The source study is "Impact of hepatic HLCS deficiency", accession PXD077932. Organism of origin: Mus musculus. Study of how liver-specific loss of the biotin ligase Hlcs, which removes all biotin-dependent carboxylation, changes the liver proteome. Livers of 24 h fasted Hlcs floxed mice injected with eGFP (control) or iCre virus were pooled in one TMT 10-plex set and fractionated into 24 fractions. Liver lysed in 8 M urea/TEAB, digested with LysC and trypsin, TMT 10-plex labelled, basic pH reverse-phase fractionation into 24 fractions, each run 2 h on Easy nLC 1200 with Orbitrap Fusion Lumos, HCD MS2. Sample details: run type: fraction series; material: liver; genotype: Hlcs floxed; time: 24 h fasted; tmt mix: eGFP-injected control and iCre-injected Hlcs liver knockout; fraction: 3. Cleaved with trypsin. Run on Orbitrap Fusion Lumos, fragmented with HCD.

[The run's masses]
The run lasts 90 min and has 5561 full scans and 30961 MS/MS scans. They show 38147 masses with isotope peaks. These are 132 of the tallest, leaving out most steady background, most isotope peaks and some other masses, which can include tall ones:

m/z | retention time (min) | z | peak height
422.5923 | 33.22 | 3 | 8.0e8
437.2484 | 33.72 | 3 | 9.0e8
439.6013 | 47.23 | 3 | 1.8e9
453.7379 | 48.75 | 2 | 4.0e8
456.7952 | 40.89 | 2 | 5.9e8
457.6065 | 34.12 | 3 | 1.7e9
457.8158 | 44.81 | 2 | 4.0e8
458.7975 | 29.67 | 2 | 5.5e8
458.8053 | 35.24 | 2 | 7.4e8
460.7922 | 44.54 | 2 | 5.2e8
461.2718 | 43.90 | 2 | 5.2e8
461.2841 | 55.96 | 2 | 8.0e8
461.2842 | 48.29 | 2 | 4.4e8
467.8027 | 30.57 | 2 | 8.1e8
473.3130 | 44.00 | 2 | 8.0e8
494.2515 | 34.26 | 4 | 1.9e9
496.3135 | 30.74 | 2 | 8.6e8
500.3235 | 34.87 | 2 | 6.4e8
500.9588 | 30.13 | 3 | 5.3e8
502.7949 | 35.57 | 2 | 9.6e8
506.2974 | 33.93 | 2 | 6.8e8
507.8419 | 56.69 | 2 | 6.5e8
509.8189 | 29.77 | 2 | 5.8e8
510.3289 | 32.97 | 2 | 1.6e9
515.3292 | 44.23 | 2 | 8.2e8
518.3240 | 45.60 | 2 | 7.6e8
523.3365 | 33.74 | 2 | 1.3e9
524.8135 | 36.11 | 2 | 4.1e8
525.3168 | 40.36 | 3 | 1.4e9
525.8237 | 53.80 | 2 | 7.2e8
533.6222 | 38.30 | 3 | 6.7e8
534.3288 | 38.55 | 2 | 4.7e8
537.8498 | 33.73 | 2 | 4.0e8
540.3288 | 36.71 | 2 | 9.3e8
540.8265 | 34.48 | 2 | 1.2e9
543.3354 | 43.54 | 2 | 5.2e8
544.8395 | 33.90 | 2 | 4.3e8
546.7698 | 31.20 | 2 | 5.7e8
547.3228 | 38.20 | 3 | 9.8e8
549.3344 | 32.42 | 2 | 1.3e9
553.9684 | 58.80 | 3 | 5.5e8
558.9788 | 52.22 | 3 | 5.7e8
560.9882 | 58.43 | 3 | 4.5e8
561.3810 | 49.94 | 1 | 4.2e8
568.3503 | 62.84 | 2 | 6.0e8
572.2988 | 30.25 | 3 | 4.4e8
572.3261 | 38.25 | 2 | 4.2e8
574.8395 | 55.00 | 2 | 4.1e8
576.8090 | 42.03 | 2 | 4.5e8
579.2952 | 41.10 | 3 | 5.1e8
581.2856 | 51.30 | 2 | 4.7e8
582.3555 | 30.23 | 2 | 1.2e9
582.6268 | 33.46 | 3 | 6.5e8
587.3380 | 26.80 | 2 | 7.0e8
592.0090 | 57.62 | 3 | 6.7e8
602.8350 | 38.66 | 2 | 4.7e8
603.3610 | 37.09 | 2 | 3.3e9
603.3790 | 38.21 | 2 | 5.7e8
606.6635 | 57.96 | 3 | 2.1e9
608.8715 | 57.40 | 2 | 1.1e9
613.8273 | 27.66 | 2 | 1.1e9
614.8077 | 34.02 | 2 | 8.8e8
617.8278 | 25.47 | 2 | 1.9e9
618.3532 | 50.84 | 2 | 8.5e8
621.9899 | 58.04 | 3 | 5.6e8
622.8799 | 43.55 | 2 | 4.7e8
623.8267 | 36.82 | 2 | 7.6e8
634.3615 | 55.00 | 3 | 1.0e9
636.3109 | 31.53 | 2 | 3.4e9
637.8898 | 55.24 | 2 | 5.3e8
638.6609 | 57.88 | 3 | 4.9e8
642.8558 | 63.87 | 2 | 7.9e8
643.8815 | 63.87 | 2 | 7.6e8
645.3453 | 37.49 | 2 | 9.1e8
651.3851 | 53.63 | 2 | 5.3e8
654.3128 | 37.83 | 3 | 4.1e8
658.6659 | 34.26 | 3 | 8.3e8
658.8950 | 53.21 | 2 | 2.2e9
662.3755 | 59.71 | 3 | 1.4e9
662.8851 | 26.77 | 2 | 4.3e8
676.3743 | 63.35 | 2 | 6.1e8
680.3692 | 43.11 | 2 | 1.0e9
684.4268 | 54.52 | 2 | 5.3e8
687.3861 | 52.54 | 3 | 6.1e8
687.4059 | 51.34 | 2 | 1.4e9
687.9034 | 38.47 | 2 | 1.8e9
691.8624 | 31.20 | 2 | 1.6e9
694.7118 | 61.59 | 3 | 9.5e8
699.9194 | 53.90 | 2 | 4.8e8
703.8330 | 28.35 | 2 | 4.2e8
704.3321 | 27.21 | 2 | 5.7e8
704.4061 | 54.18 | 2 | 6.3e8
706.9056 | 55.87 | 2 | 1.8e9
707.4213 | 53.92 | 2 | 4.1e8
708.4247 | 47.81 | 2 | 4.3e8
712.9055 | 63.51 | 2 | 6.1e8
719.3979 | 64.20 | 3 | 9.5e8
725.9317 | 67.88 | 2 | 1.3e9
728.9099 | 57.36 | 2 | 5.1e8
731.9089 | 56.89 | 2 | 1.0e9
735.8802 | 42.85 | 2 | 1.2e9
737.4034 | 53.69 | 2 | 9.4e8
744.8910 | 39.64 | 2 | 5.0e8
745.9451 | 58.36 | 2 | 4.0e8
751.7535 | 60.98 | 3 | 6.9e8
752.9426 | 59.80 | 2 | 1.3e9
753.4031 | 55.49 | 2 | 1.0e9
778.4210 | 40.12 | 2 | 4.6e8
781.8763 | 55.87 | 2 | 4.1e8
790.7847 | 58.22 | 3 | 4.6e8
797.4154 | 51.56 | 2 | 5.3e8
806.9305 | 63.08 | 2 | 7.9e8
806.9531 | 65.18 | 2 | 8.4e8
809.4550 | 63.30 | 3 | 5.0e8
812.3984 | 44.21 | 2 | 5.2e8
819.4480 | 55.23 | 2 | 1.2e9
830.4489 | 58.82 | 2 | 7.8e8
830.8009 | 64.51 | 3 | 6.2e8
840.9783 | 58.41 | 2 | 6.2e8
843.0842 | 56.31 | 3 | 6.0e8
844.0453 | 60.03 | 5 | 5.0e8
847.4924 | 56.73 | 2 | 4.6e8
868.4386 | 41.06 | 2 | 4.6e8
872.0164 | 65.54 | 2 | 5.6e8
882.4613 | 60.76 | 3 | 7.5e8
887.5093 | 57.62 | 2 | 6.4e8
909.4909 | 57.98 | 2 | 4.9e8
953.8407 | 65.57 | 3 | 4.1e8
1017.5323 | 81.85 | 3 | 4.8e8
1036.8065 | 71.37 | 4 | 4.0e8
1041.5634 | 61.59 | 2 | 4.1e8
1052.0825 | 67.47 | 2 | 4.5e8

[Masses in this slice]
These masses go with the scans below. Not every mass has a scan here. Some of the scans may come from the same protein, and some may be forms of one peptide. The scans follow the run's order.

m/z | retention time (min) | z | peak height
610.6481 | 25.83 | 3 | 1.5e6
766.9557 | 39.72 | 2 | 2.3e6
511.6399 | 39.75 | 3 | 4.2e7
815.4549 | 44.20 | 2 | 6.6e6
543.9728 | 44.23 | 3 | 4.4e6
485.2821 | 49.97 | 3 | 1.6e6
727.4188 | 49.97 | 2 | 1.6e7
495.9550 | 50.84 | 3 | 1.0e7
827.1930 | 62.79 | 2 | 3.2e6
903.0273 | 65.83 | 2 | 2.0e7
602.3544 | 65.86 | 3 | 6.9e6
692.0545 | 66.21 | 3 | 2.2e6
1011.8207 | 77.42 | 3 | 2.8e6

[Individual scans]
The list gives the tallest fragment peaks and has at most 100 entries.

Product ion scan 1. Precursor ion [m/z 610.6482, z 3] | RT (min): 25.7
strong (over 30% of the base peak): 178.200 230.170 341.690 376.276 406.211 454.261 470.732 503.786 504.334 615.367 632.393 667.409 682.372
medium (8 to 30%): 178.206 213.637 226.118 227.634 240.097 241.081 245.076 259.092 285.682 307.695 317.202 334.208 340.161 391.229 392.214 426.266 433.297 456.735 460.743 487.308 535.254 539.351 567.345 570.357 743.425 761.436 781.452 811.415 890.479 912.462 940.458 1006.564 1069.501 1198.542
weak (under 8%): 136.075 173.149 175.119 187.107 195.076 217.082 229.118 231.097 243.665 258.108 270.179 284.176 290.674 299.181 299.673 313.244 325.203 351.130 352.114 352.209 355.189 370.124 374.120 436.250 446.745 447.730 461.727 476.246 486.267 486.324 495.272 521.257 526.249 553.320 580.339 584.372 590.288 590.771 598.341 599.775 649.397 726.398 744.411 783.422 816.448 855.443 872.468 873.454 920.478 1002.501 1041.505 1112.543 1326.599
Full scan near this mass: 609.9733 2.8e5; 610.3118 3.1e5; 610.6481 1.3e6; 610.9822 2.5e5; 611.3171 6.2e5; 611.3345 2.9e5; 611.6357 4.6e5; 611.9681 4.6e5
Best candidate: [TMT6plex]-SHLDEEEEQQK[TMT6plex] 0.99
Matched peaks: {"376.276": "y1", "504.334": "y2", "632.393": "y3", "761.436": "y4", "890.479": "y5", "317.202": "b1", "454.261": "b2", "227.634": "b2^2+", "567.345": "b3", "284.176": "b3^2+", "682.372": "b4", "341.690": "b4^2+", "811.415": "b5", "406.211": "b5^2+", "940.458": "b6", "470.732": "b6^2+", "1069.501": "b7", "535.254": "b7^2+", "1198.542": "b8", "599.775": "b8^2+", "1326.599": "b9", "486.324": "y2-H2O", "487.308": "y2-NH3", "615.367": "y3-NH3", "743.425": "y4-H2O", "744.411": "y4-NH3", "872.468": "y5-H2O", "873.454": "y5-NH3", "1002.501": "y6-NH3", "436.250": "b2-H2O", "461.727": "b6-H2O^2+", "526.249": "b7-H2O^2+", "590.771": "b8-H2O^2+", "426.266": "a2", "539.351": "a3", "783.422": "a5", "912.462": "a6", "1041.505": "a7", "217.082": "int DE-CO", "229.118": "int LD", "231.097": "int EE-CO", "240.097": "int EQ-H2O", "241.081": "int EE-H2O", "245.076": "int DE", "258.108": "int EQ", "259.092": "int EE", "374.120": "int DEE", "230.170": "whole tag"}

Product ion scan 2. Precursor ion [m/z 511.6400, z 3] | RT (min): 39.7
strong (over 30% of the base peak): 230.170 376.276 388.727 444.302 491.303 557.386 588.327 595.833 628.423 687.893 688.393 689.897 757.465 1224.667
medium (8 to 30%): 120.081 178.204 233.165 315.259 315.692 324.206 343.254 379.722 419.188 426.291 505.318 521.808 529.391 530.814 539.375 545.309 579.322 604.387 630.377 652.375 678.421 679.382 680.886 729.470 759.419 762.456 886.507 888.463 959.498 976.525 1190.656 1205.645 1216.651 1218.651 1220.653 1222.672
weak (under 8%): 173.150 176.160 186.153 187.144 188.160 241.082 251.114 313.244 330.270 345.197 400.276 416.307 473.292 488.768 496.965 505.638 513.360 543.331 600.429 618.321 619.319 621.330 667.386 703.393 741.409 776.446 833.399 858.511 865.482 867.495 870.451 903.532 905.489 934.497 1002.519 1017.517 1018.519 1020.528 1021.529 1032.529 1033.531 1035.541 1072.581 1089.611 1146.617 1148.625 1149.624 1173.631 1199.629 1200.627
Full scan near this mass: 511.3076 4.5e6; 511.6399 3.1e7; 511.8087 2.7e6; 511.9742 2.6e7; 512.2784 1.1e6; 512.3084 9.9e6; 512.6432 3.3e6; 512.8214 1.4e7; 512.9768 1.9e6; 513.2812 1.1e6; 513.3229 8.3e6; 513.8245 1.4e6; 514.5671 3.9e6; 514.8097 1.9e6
Best candidate: [TMT6plex]-LTIAEERDK[TMT6plex] 0.99
Matched peaks: {"376.276": "y1", "491.303": "y2", "324.206": "y3^2+", "776.446": "y4", "388.727": "y4^2+", "905.489": "y5", "976.525": "y6", "488.768": "y6^2+", "1089.611": "y7", "545.309": "y7^2+", "1190.656": "y8", "595.833": "y8^2+", "343.254": "b1", "444.302": "b2", "557.386": "b3", "628.423": "b4", "757.465": "b5", "886.507": "b6", "521.808": "b7^2+", "579.322": "b8^2+", "473.292": "y2-H2O", "630.377": "y3-NH3", "315.692": "y3-NH3^2+", "759.419": "y4-NH3", "379.722": "y4-H2O^2+", "888.463": "y5-NH3", "959.498": "y6-NH3", "1072.581": "y7-NH3", "1173.631": "y8-NH3", "426.291": "b2-H2O", "539.375": "b3-H2O", "315.259": "a1", "416.307": "a2", "529.391": "a3", "600.429": "a4", "729.470": "a5", "858.511": "a6", "505.638": "p-H2O^3+", "230.170": "whole tag"}

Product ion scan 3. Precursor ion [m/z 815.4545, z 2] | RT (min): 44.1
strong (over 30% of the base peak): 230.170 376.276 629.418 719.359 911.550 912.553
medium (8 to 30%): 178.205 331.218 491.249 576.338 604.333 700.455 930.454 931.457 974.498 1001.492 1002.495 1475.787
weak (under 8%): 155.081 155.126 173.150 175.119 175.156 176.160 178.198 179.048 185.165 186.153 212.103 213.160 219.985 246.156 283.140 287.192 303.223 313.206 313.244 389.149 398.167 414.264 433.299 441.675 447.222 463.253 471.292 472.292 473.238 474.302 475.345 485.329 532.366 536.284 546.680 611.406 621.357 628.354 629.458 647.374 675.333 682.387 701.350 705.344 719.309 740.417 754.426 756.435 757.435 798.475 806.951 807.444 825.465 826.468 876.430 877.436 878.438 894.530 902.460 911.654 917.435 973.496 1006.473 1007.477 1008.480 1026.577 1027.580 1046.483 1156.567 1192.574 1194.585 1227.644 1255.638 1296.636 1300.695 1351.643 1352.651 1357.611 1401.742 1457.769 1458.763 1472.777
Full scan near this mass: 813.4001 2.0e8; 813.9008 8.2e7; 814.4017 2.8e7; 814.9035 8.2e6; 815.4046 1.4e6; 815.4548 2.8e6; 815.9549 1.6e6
Best candidate: [TMT6plex]-TC[Carbamidomethyl]LDPNAPGVK[TMT6plex] 0.99
Matched peaks: {"376.276": "y1", "475.345": "y2", "532.366": "y3", "629.418": "y4", "700.455": "y5", "911.550": "y7", "1026.577": "y8", "331.218": "b1", "491.249": "b2", "604.333": "b3", "719.359": "b4", "930.454": "b6", "1001.492": "b7", "611.406": "y4-H2O", "894.530": "y7-NH3", "473.238": "b2-H2O", "701.350": "b4-H2O", "303.223": "a1", "463.253": "a2", "576.338": "a3", "902.460": "a6", "973.496": "a7", "155.081": "int PG", "212.103": "int PN", "283.140": "int PNA", "389.149": "int C[Carbamidomethyl]LD", "398.167": "int DPNA", "536.284": "int PNAPGV", "230.170": "whole tag", "1027.580": "y8 isotope"}

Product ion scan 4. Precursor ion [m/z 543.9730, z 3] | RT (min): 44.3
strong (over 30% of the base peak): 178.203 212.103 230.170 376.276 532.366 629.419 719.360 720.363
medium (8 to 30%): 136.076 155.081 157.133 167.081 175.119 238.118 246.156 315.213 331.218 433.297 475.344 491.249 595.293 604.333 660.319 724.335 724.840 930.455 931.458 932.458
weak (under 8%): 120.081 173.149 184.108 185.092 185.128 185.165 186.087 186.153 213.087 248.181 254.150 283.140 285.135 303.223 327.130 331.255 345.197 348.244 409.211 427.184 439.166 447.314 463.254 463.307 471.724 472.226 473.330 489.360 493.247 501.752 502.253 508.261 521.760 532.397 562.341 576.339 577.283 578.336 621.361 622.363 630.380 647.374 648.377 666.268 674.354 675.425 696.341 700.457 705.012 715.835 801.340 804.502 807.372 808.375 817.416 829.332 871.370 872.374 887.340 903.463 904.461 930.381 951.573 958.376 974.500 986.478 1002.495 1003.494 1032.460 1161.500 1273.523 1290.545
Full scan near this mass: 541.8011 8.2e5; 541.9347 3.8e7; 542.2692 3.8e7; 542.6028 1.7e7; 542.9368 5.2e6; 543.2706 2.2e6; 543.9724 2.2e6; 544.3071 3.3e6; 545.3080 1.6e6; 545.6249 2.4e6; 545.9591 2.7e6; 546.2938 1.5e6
Same neutral mass as scan 3, in a different charge state and at about the same time. The peaks in common include that scan's b3, b4, b6, y1, y2, y3, y4 and y5.
Best candidate: [TMT6plex]-TC[Carbamidomethyl]LDPNAPGVK[TMT6plex] 0.99
Matched peaks: {"376.276": "y1", "475.344": "y2", "532.366": "y3", "629.419": "y4", "315.213": "y4^2+", "700.457": "y5", "331.218": "b1", "491.249": "b2", "604.333": "b3", "719.360": "b4", "930.455": "b6", "303.223": "a1", "463.254": "a2", "576.339": "a3", "254.150": "int PGV", "283.140": "int PNA", "327.130": "int DPN", "230.170": "whole tag"}

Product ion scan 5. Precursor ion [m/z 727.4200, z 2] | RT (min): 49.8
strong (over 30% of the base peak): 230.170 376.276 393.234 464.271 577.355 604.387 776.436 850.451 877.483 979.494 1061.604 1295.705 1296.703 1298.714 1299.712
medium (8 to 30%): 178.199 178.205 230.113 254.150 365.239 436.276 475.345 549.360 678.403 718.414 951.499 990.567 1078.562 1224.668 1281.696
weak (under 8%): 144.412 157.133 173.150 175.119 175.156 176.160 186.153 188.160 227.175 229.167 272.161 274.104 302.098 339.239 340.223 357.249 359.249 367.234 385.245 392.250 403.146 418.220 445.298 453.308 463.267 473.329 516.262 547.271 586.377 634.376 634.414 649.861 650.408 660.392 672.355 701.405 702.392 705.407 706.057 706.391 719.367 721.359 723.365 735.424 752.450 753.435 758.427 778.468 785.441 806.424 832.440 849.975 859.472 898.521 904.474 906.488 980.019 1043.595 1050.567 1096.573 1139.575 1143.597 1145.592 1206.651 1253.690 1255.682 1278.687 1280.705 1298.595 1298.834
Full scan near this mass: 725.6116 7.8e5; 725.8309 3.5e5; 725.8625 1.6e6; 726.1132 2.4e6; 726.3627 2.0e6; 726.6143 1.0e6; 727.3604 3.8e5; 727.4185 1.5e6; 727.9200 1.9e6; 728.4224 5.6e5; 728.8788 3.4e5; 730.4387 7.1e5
Best candidate: [TMT6plex]-YALTGDEVK[TMT6plex] 0.99
Matched peaks: {"376.276": "y1", "475.345": "y2", "604.387": "y3", "776.436": "y5", "877.483": "y6", "990.567": "y7", "1061.604": "y8", "393.234": "b1", "464.271": "b2", "577.355": "b3", "678.403": "b4", "735.424": "b5", "850.451": "b6", "979.494": "b7", "1078.562": "b8", "359.249": "y1-NH3", "586.377": "y3-H2O", "701.405": "y4-H2O", "702.392": "y4-NH3", "758.427": "y5-H2O", "859.472": "y6-H2O", "1043.595": "y8-H2O", "660.392": "b4-H2O", "832.440": "b6-H2O", "365.239": "a1", "436.276": "a2", "549.360": "a3", "650.408": "a4", "951.499": "a7", "1050.567": "a8", "718.414": "p-H2O^2+", "254.150": "int LTG-H2O", "272.161": "int LTG", "274.104": "int TGD", "302.098": "int GDE", "403.146": "int TGDE", "230.170": "whole tag"}

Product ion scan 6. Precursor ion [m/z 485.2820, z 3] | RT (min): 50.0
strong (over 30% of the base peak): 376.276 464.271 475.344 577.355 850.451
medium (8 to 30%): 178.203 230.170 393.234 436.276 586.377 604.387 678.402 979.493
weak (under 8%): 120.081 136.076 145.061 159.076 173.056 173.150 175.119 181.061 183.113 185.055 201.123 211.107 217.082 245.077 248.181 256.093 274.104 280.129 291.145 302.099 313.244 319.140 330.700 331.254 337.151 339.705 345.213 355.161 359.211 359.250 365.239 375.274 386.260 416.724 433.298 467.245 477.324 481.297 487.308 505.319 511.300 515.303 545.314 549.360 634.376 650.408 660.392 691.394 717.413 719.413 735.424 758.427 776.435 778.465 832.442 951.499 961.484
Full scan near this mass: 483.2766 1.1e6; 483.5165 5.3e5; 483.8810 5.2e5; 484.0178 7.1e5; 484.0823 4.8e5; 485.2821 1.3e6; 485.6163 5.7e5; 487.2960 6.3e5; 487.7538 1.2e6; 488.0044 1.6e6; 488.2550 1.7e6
The same neutral mass as scan 5, at another charge and at about the same time. Recurring here: scan 5's b4, b5, b6, b7, y1, y2, y3 and y5.
Best candidate: [TMT6plex]-YALTGDEVK[TMT6plex] 0.99
Matched peaks: {"376.276": "y1", "475.344": "y2", "604.387": "y3", "719.413": "y4", "776.435": "y5", "393.234": "b1", "464.271": "b2", "577.355": "b3", "678.402": "b4", "735.424": "b5", "850.451": "b6", "979.493": "b7", "359.250": "y1-NH3", "586.377": "y3-H2O", "758.427": "y5-H2O", "660.392": "b4-H2O", "717.413": "b5-H2O", "832.442": "b6-H2O", "961.484": "b7-H2O", "365.239": "a1", "436.276": "a2", "549.360": "a3", "650.408": "a4", "951.499": "a7", "145.061": "int GD-CO", "159.076": "int TG", "173.056": "int GD", "217.082": "int DE-CO", "245.077": "int DE", "256.093": "int TGD-H2O", "274.104": "int TGD", "302.099": "int GDE", "136.076": "imm. Y", "230.170": "whole tag"}

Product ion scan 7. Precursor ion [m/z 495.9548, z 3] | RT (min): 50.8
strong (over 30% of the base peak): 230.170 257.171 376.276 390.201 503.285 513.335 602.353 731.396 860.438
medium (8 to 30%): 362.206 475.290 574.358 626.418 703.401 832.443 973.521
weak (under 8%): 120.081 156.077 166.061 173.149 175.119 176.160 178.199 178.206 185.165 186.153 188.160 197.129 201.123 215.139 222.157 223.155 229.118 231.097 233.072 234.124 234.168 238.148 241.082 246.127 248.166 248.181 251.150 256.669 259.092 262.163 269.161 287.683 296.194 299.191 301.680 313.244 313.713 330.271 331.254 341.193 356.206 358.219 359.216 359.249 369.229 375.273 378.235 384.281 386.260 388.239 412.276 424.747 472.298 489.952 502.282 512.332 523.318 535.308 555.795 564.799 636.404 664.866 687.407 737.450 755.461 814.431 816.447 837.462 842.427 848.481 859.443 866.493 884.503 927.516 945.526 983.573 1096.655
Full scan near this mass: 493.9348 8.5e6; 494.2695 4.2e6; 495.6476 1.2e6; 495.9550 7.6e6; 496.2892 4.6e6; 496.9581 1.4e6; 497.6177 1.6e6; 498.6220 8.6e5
Best candidate: [TMT6plex]-C[Carbamidomethyl]LVEELHK[TMT6plex] 0.99
Matched peaks: {"376.276": "y1", "513.335": "y2", "257.171": "y2^2+", "626.418": "y3", "313.713": "y3^2+", "755.461": "y4", "378.235": "y4^2+", "884.503": "y5", "983.573": "y6", "1096.655": "y7", "390.201": "b1", "503.285": "b2", "602.353": "b3", "731.396": "b4", "860.438": "b5", "973.521": "b6", "555.795": "b7^2+", "359.249": "y1-NH3", "737.450": "y4-H2O", "369.229": "y4-H2O^2+", "866.493": "y5-H2O", "842.427": "b5-H2O", "362.206": "a1", "475.290": "a2", "574.358": "a3", "703.401": "a4", "832.443": "a5", "945.526": "a6", "489.952": "p-H2O^3+", "201.123": "int VE-CO", "223.155": "int LH-CO", "229.118": "int VE", "231.097": "int EE-CO", "241.082": "int EE-H2O", "251.150": "int LH", "259.092": "int EE", "230.170": "whole tag"}

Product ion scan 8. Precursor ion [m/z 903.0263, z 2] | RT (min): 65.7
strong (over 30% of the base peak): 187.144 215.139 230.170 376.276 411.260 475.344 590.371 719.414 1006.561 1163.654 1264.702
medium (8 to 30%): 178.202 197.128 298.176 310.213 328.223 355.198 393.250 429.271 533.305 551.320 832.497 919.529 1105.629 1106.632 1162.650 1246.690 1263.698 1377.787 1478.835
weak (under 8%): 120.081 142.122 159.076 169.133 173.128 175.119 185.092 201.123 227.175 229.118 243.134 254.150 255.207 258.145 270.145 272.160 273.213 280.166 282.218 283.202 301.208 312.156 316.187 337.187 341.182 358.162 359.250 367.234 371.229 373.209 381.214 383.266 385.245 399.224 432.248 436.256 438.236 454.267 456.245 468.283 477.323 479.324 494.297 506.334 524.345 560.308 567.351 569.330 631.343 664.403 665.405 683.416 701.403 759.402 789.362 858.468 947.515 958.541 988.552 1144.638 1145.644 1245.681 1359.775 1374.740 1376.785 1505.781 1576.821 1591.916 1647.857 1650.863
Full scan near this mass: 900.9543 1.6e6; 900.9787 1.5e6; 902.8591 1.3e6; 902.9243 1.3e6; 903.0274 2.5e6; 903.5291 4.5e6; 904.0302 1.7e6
Best candidate: TILTLTGVSSLEDVK[TMT6plex] 0.99
Matched peaks: {"376.276": "y1", "475.344": "y2", "590.371": "y3", "719.414": "y4", "832.497": "y5", "919.529": "y6", "1006.561": "y7", "1105.629": "y8", "1162.650": "y9", "1263.698": "y10", "1376.785": "y11", "215.139": "b2", "328.223": "b3", "429.271": "b4", "359.250": "y1-NH3", "701.403": "y4-H2O", "988.552": "y7-H2O", "1144.638": "y9-H2O", "1245.681": "y10-H2O", "197.128": "b2-H2O", "310.213": "b3-H2O", "411.260": "b4-H2O", "524.345": "b5-H2O", "187.144": "a2", "159.076": "int TG", "173.128": "int SL-CO", "201.123": "int SL", "227.175": "int IL", "243.134": "int LE", "254.150": "int LTG-H2O", "258.145": "int TGV", "272.160": "int LTG", "298.176": "int TLT-H2O", "316.187": "int TLT", "358.162": "int LED", "371.229": "int LTGV", "373.209": "int TLTG", "230.170": "whole tag", "1106.632": "y8 isotope", "1145.644": "y9-H2O isotope"}

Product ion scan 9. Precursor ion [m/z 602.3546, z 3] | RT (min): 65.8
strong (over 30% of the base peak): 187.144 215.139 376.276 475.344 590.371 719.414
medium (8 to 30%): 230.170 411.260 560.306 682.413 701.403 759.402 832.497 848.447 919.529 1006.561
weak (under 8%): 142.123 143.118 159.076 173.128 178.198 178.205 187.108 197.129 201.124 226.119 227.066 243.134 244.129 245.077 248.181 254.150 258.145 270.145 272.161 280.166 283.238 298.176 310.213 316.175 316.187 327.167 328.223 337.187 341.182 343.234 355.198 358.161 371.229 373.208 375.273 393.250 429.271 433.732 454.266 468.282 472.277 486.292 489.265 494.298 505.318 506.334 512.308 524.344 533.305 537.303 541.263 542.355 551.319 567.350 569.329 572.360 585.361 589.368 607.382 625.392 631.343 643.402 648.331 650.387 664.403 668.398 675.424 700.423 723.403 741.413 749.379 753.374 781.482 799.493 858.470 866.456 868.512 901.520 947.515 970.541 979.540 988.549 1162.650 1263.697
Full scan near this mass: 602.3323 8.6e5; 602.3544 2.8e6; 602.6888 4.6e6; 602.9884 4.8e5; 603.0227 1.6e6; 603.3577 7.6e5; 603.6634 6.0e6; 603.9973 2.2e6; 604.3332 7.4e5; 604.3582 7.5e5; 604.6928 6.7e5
Same neutral mass as scan 8, in a different charge state and at about the same time. The peaks in common include scan 8's y2, y3, y4, y5, y6, y7, y9 and y10.
Best candidate: TILTLTGVSSLEDVK[TMT6plex] 0.99
Matched peaks: {"376.276": "y1", "475.344": "y2", "590.371": "y3", "719.414": "y4", "832.497": "y5", "919.529": "y6", "1006.561": "y7", "1162.650": "y9", "1263.697": "y10", "215.139": "b2", "328.223": "b3", "429.271": "b4", "542.355": "b5", "643.402": "b6", "700.423": "b7", "799.493": "b8", "572.360": "y3-H2O", "701.403": "y4-H2O", "901.520": "y6-H2O", "988.549": "y7-H2O", "197.129": "b2-H2O", "310.213": "b3-H2O", "411.260": "b4-H2O", "524.344": "b5-H2O", "625.392": "b6-H2O", "682.413": "b7-H2O", "781.482": "b8-H2O", "868.512": "b9-H2O", "187.144": "a2", "159.076": "int TG", "173.128": "int SL-CO", "187.108": "int VS", "201.124": "int SL", "226.119": "int GVS-H2O", "227.066": "int ED-H2O", "243.134": "int LE", "244.129": "int GVS", "245.077": "int ED", "254.150": "int LTG-H2O", "258.145": "int TGV", "272.161": "int LTG", "298.176": "int TLT-H2O", "316.187": "int TLT", "358.161": "int LED", "371.229": "int LTGV", "373.208": "int TLTG", "230.170": "whole tag"}

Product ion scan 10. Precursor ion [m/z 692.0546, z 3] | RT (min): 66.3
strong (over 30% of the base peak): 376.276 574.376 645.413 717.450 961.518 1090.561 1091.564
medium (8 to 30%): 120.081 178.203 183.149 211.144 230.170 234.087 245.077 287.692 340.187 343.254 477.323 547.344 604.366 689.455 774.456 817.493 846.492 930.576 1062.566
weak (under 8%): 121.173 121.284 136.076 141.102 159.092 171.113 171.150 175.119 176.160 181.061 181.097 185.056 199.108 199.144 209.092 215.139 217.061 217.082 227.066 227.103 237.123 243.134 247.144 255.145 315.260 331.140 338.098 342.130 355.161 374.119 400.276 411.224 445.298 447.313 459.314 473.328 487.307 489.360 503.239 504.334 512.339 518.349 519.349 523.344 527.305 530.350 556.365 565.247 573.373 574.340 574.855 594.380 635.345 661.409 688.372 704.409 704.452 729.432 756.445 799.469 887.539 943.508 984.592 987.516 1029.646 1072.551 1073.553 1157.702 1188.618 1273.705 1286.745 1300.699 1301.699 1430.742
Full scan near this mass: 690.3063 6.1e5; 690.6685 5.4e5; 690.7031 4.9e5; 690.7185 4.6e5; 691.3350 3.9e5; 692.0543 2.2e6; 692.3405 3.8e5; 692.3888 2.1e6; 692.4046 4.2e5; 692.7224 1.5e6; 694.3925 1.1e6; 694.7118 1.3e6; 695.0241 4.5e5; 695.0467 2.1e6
Best candidate: [TMT6plex]-LGFGLEDEPLEAPTK[TMT6plex] 0.99
Matched peaks: {"376.276": "y1", "477.323": "y2", "574.376": "y3", "287.692": "y3^2+", "645.413": "y4", "774.456": "y5", "887.539": "y6", "984.592": "y7", "343.254": "b1", "400.276": "b2", "547.344": "b3", "604.366": "b4", "717.450": "b5", "846.492": "b6", "961.518": "b7", "1090.561": "b8", "1300.699": "b10", "459.314": "y2-H2O", "556.365": "y3-H2O", "756.445": "y5-H2O", "943.508": "b7-H2O", "1072.551": "b8-H2O", "315.260": "a1", "519.349": "a3", "689.455": "a5", "1062.566": "a8", "171.113": "int GL", "181.097": "int PT-H2O", "183.149": "int PL-CO", "199.108": "int PT", "209.092": "int EP-H2O", "211.144": "int PL", "215.139": "int LE-CO", "217.082": "int ED-CO", "227.066": "int ED-H2O", "227.103": "int EP", "243.134": "int LE", "245.077": "int ED", "340.187": "int EPL", "342.130": "int DEP", "374.119": "int EDE", "411.224": "int PLEA", "120.081": "imm. F", "230.170": "whole tag", "1073.553": "b8-H2O isotope", "1091.564": "b8 isotope"}

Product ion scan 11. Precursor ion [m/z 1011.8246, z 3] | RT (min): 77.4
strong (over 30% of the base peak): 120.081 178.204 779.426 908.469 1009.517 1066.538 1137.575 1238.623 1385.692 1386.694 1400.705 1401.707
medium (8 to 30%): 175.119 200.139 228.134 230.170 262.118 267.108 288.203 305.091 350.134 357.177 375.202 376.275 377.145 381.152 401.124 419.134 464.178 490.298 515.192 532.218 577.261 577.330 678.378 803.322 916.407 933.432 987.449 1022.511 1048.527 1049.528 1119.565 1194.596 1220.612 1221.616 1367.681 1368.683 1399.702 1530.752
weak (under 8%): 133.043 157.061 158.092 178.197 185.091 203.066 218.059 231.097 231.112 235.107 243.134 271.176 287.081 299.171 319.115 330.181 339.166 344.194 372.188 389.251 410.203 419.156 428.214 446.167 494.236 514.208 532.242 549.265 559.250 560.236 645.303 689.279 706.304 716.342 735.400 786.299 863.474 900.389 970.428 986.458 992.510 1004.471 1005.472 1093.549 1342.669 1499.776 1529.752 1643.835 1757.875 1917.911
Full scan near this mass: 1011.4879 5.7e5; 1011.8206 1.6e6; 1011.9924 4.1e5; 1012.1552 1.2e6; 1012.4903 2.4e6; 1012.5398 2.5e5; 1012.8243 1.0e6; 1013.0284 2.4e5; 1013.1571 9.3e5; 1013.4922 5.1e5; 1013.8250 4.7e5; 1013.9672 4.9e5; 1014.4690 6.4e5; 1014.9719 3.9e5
Best candidate: SDFNLENLAIC[Carbamidomethyl]GSNLFTAGTETTSTTLR 0.99
Matched peaks: {"175.119": "y1", "288.203": "y2", "389.251": "y3", "490.298": "y4", "577.330": "y5", "678.378": "y6", "779.426": "y7", "908.469": "y8", "1009.517": "y9", "1066.538": "y10", "1137.575": "y11", "1238.623": "y12", "1385.692": "y13", "1342.669": "y25^2+", "203.066": "b2", "350.134": "b3", "464.178": "b4", "577.261": "b5", "706.304": "b6", "933.432": "b8", "1004.471": "b9", "158.092": "y1-NH3", "271.176": "y2-NH3", "1048.527": "y10-H2O", "1119.565": "y11-H2O", "1220.612": "y12-H2O", "1367.681": "y13-H2O", "446.167": "b4-H2O", "559.250": "b5-H2O", "560.236": "b5-NH3", "689.279": "b6-NH3", "803.322": "b7-NH3", "916.407": "b8-NH3", "986.458": "b9-H2O", "987.449": "b9-NH3", "549.265": "a5", "200.139": "int NL-CO", "218.059": "int C[Carbamidomethyl]G", "228.134": "int NL", "231.097": "int TE", "243.134": "int LE", "262.118": "int FN", "287.081": "int C[Carbamidomethyl]GS-H2O", "299.171": "int NLA", "305.091": "int C[Carbamidomethyl]GS", "339.166": "int NLE-H2O", "357.177": "int NLE", "372.188": "int GSNL", "375.202": "int FNL", "377.145": "int DFN", "419.134": "int C[Carbamidomethyl]GSN", "428.214": "int ENLA", "120.081": "imm. F", "133.043": "imm. C(cam)", "1005.472": "b9 isotope", "1049.528": "y10-H2O isotope", "1221.616": "y12-H2O isotope", "1368.683": "y13-H2O isotope", "1386.694": "y13 isotope"}

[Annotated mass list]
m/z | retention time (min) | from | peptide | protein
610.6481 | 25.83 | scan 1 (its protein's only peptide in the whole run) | [TMT6plex]-SHLDEEEEQQK[TMT6plex] | Pdcl (rests on one peptide)
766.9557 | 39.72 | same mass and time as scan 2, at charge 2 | [TMT6plex]-LTIAEERDK[TMT6plex] | Rps4x
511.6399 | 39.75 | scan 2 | [TMT6plex]-LTIAEERDK[TMT6plex] | Rps4x
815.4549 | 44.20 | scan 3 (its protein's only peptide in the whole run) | [TMT6plex]-TC[Carbamidomethyl]LDPNAPGVK[TMT6plex] | Ppbp (rests on one peptide)
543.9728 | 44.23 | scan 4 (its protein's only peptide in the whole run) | [TMT6plex]-TC[Carbamidomethyl]LDPNAPGVK[TMT6plex] | Ppbp (rests on one peptide)
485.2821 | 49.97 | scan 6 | [TMT6plex]-YALTGDEVK[TMT6plex] | Rps4x
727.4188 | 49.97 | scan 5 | [TMT6plex]-YALTGDEVK[TMT6plex] | Rps4x
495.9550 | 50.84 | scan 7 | [TMT6plex]-C[Carbamidomethyl]LVEELHK[TMT6plex] | Cyp2c23
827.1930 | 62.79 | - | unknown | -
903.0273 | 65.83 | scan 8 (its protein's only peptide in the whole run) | TILTLTGVSSLEDVK[TMT6plex] | Pgp (rests on one peptide)
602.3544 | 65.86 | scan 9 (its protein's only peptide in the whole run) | TILTLTGVSSLEDVK[TMT6plex] | Pgp (rests on one peptide)
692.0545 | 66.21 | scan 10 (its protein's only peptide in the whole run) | [TMT6plex]-LGFGLEDEPLEAPTK[TMT6plex] | Erlin2 (rests on one peptide)
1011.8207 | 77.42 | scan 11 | SDFNLENLAIC[Carbamidomethyl]GSNLFTAGTETTSTTLR | Cyp2c23

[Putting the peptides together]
- Scans 2, 5 and 6: 2 peptides of Small ribosomal subunit protein eS4 (Rps4x, P62702). These scans cover residues 54-62 and 246-254 of its 263 residues.
- Scans 7 and 11: 2 peptides of Cytochrome P450 2C44 (Cyp2c23, E9Q5K4). These scans cover residues 155-162 and 284-311 of its 494 residues.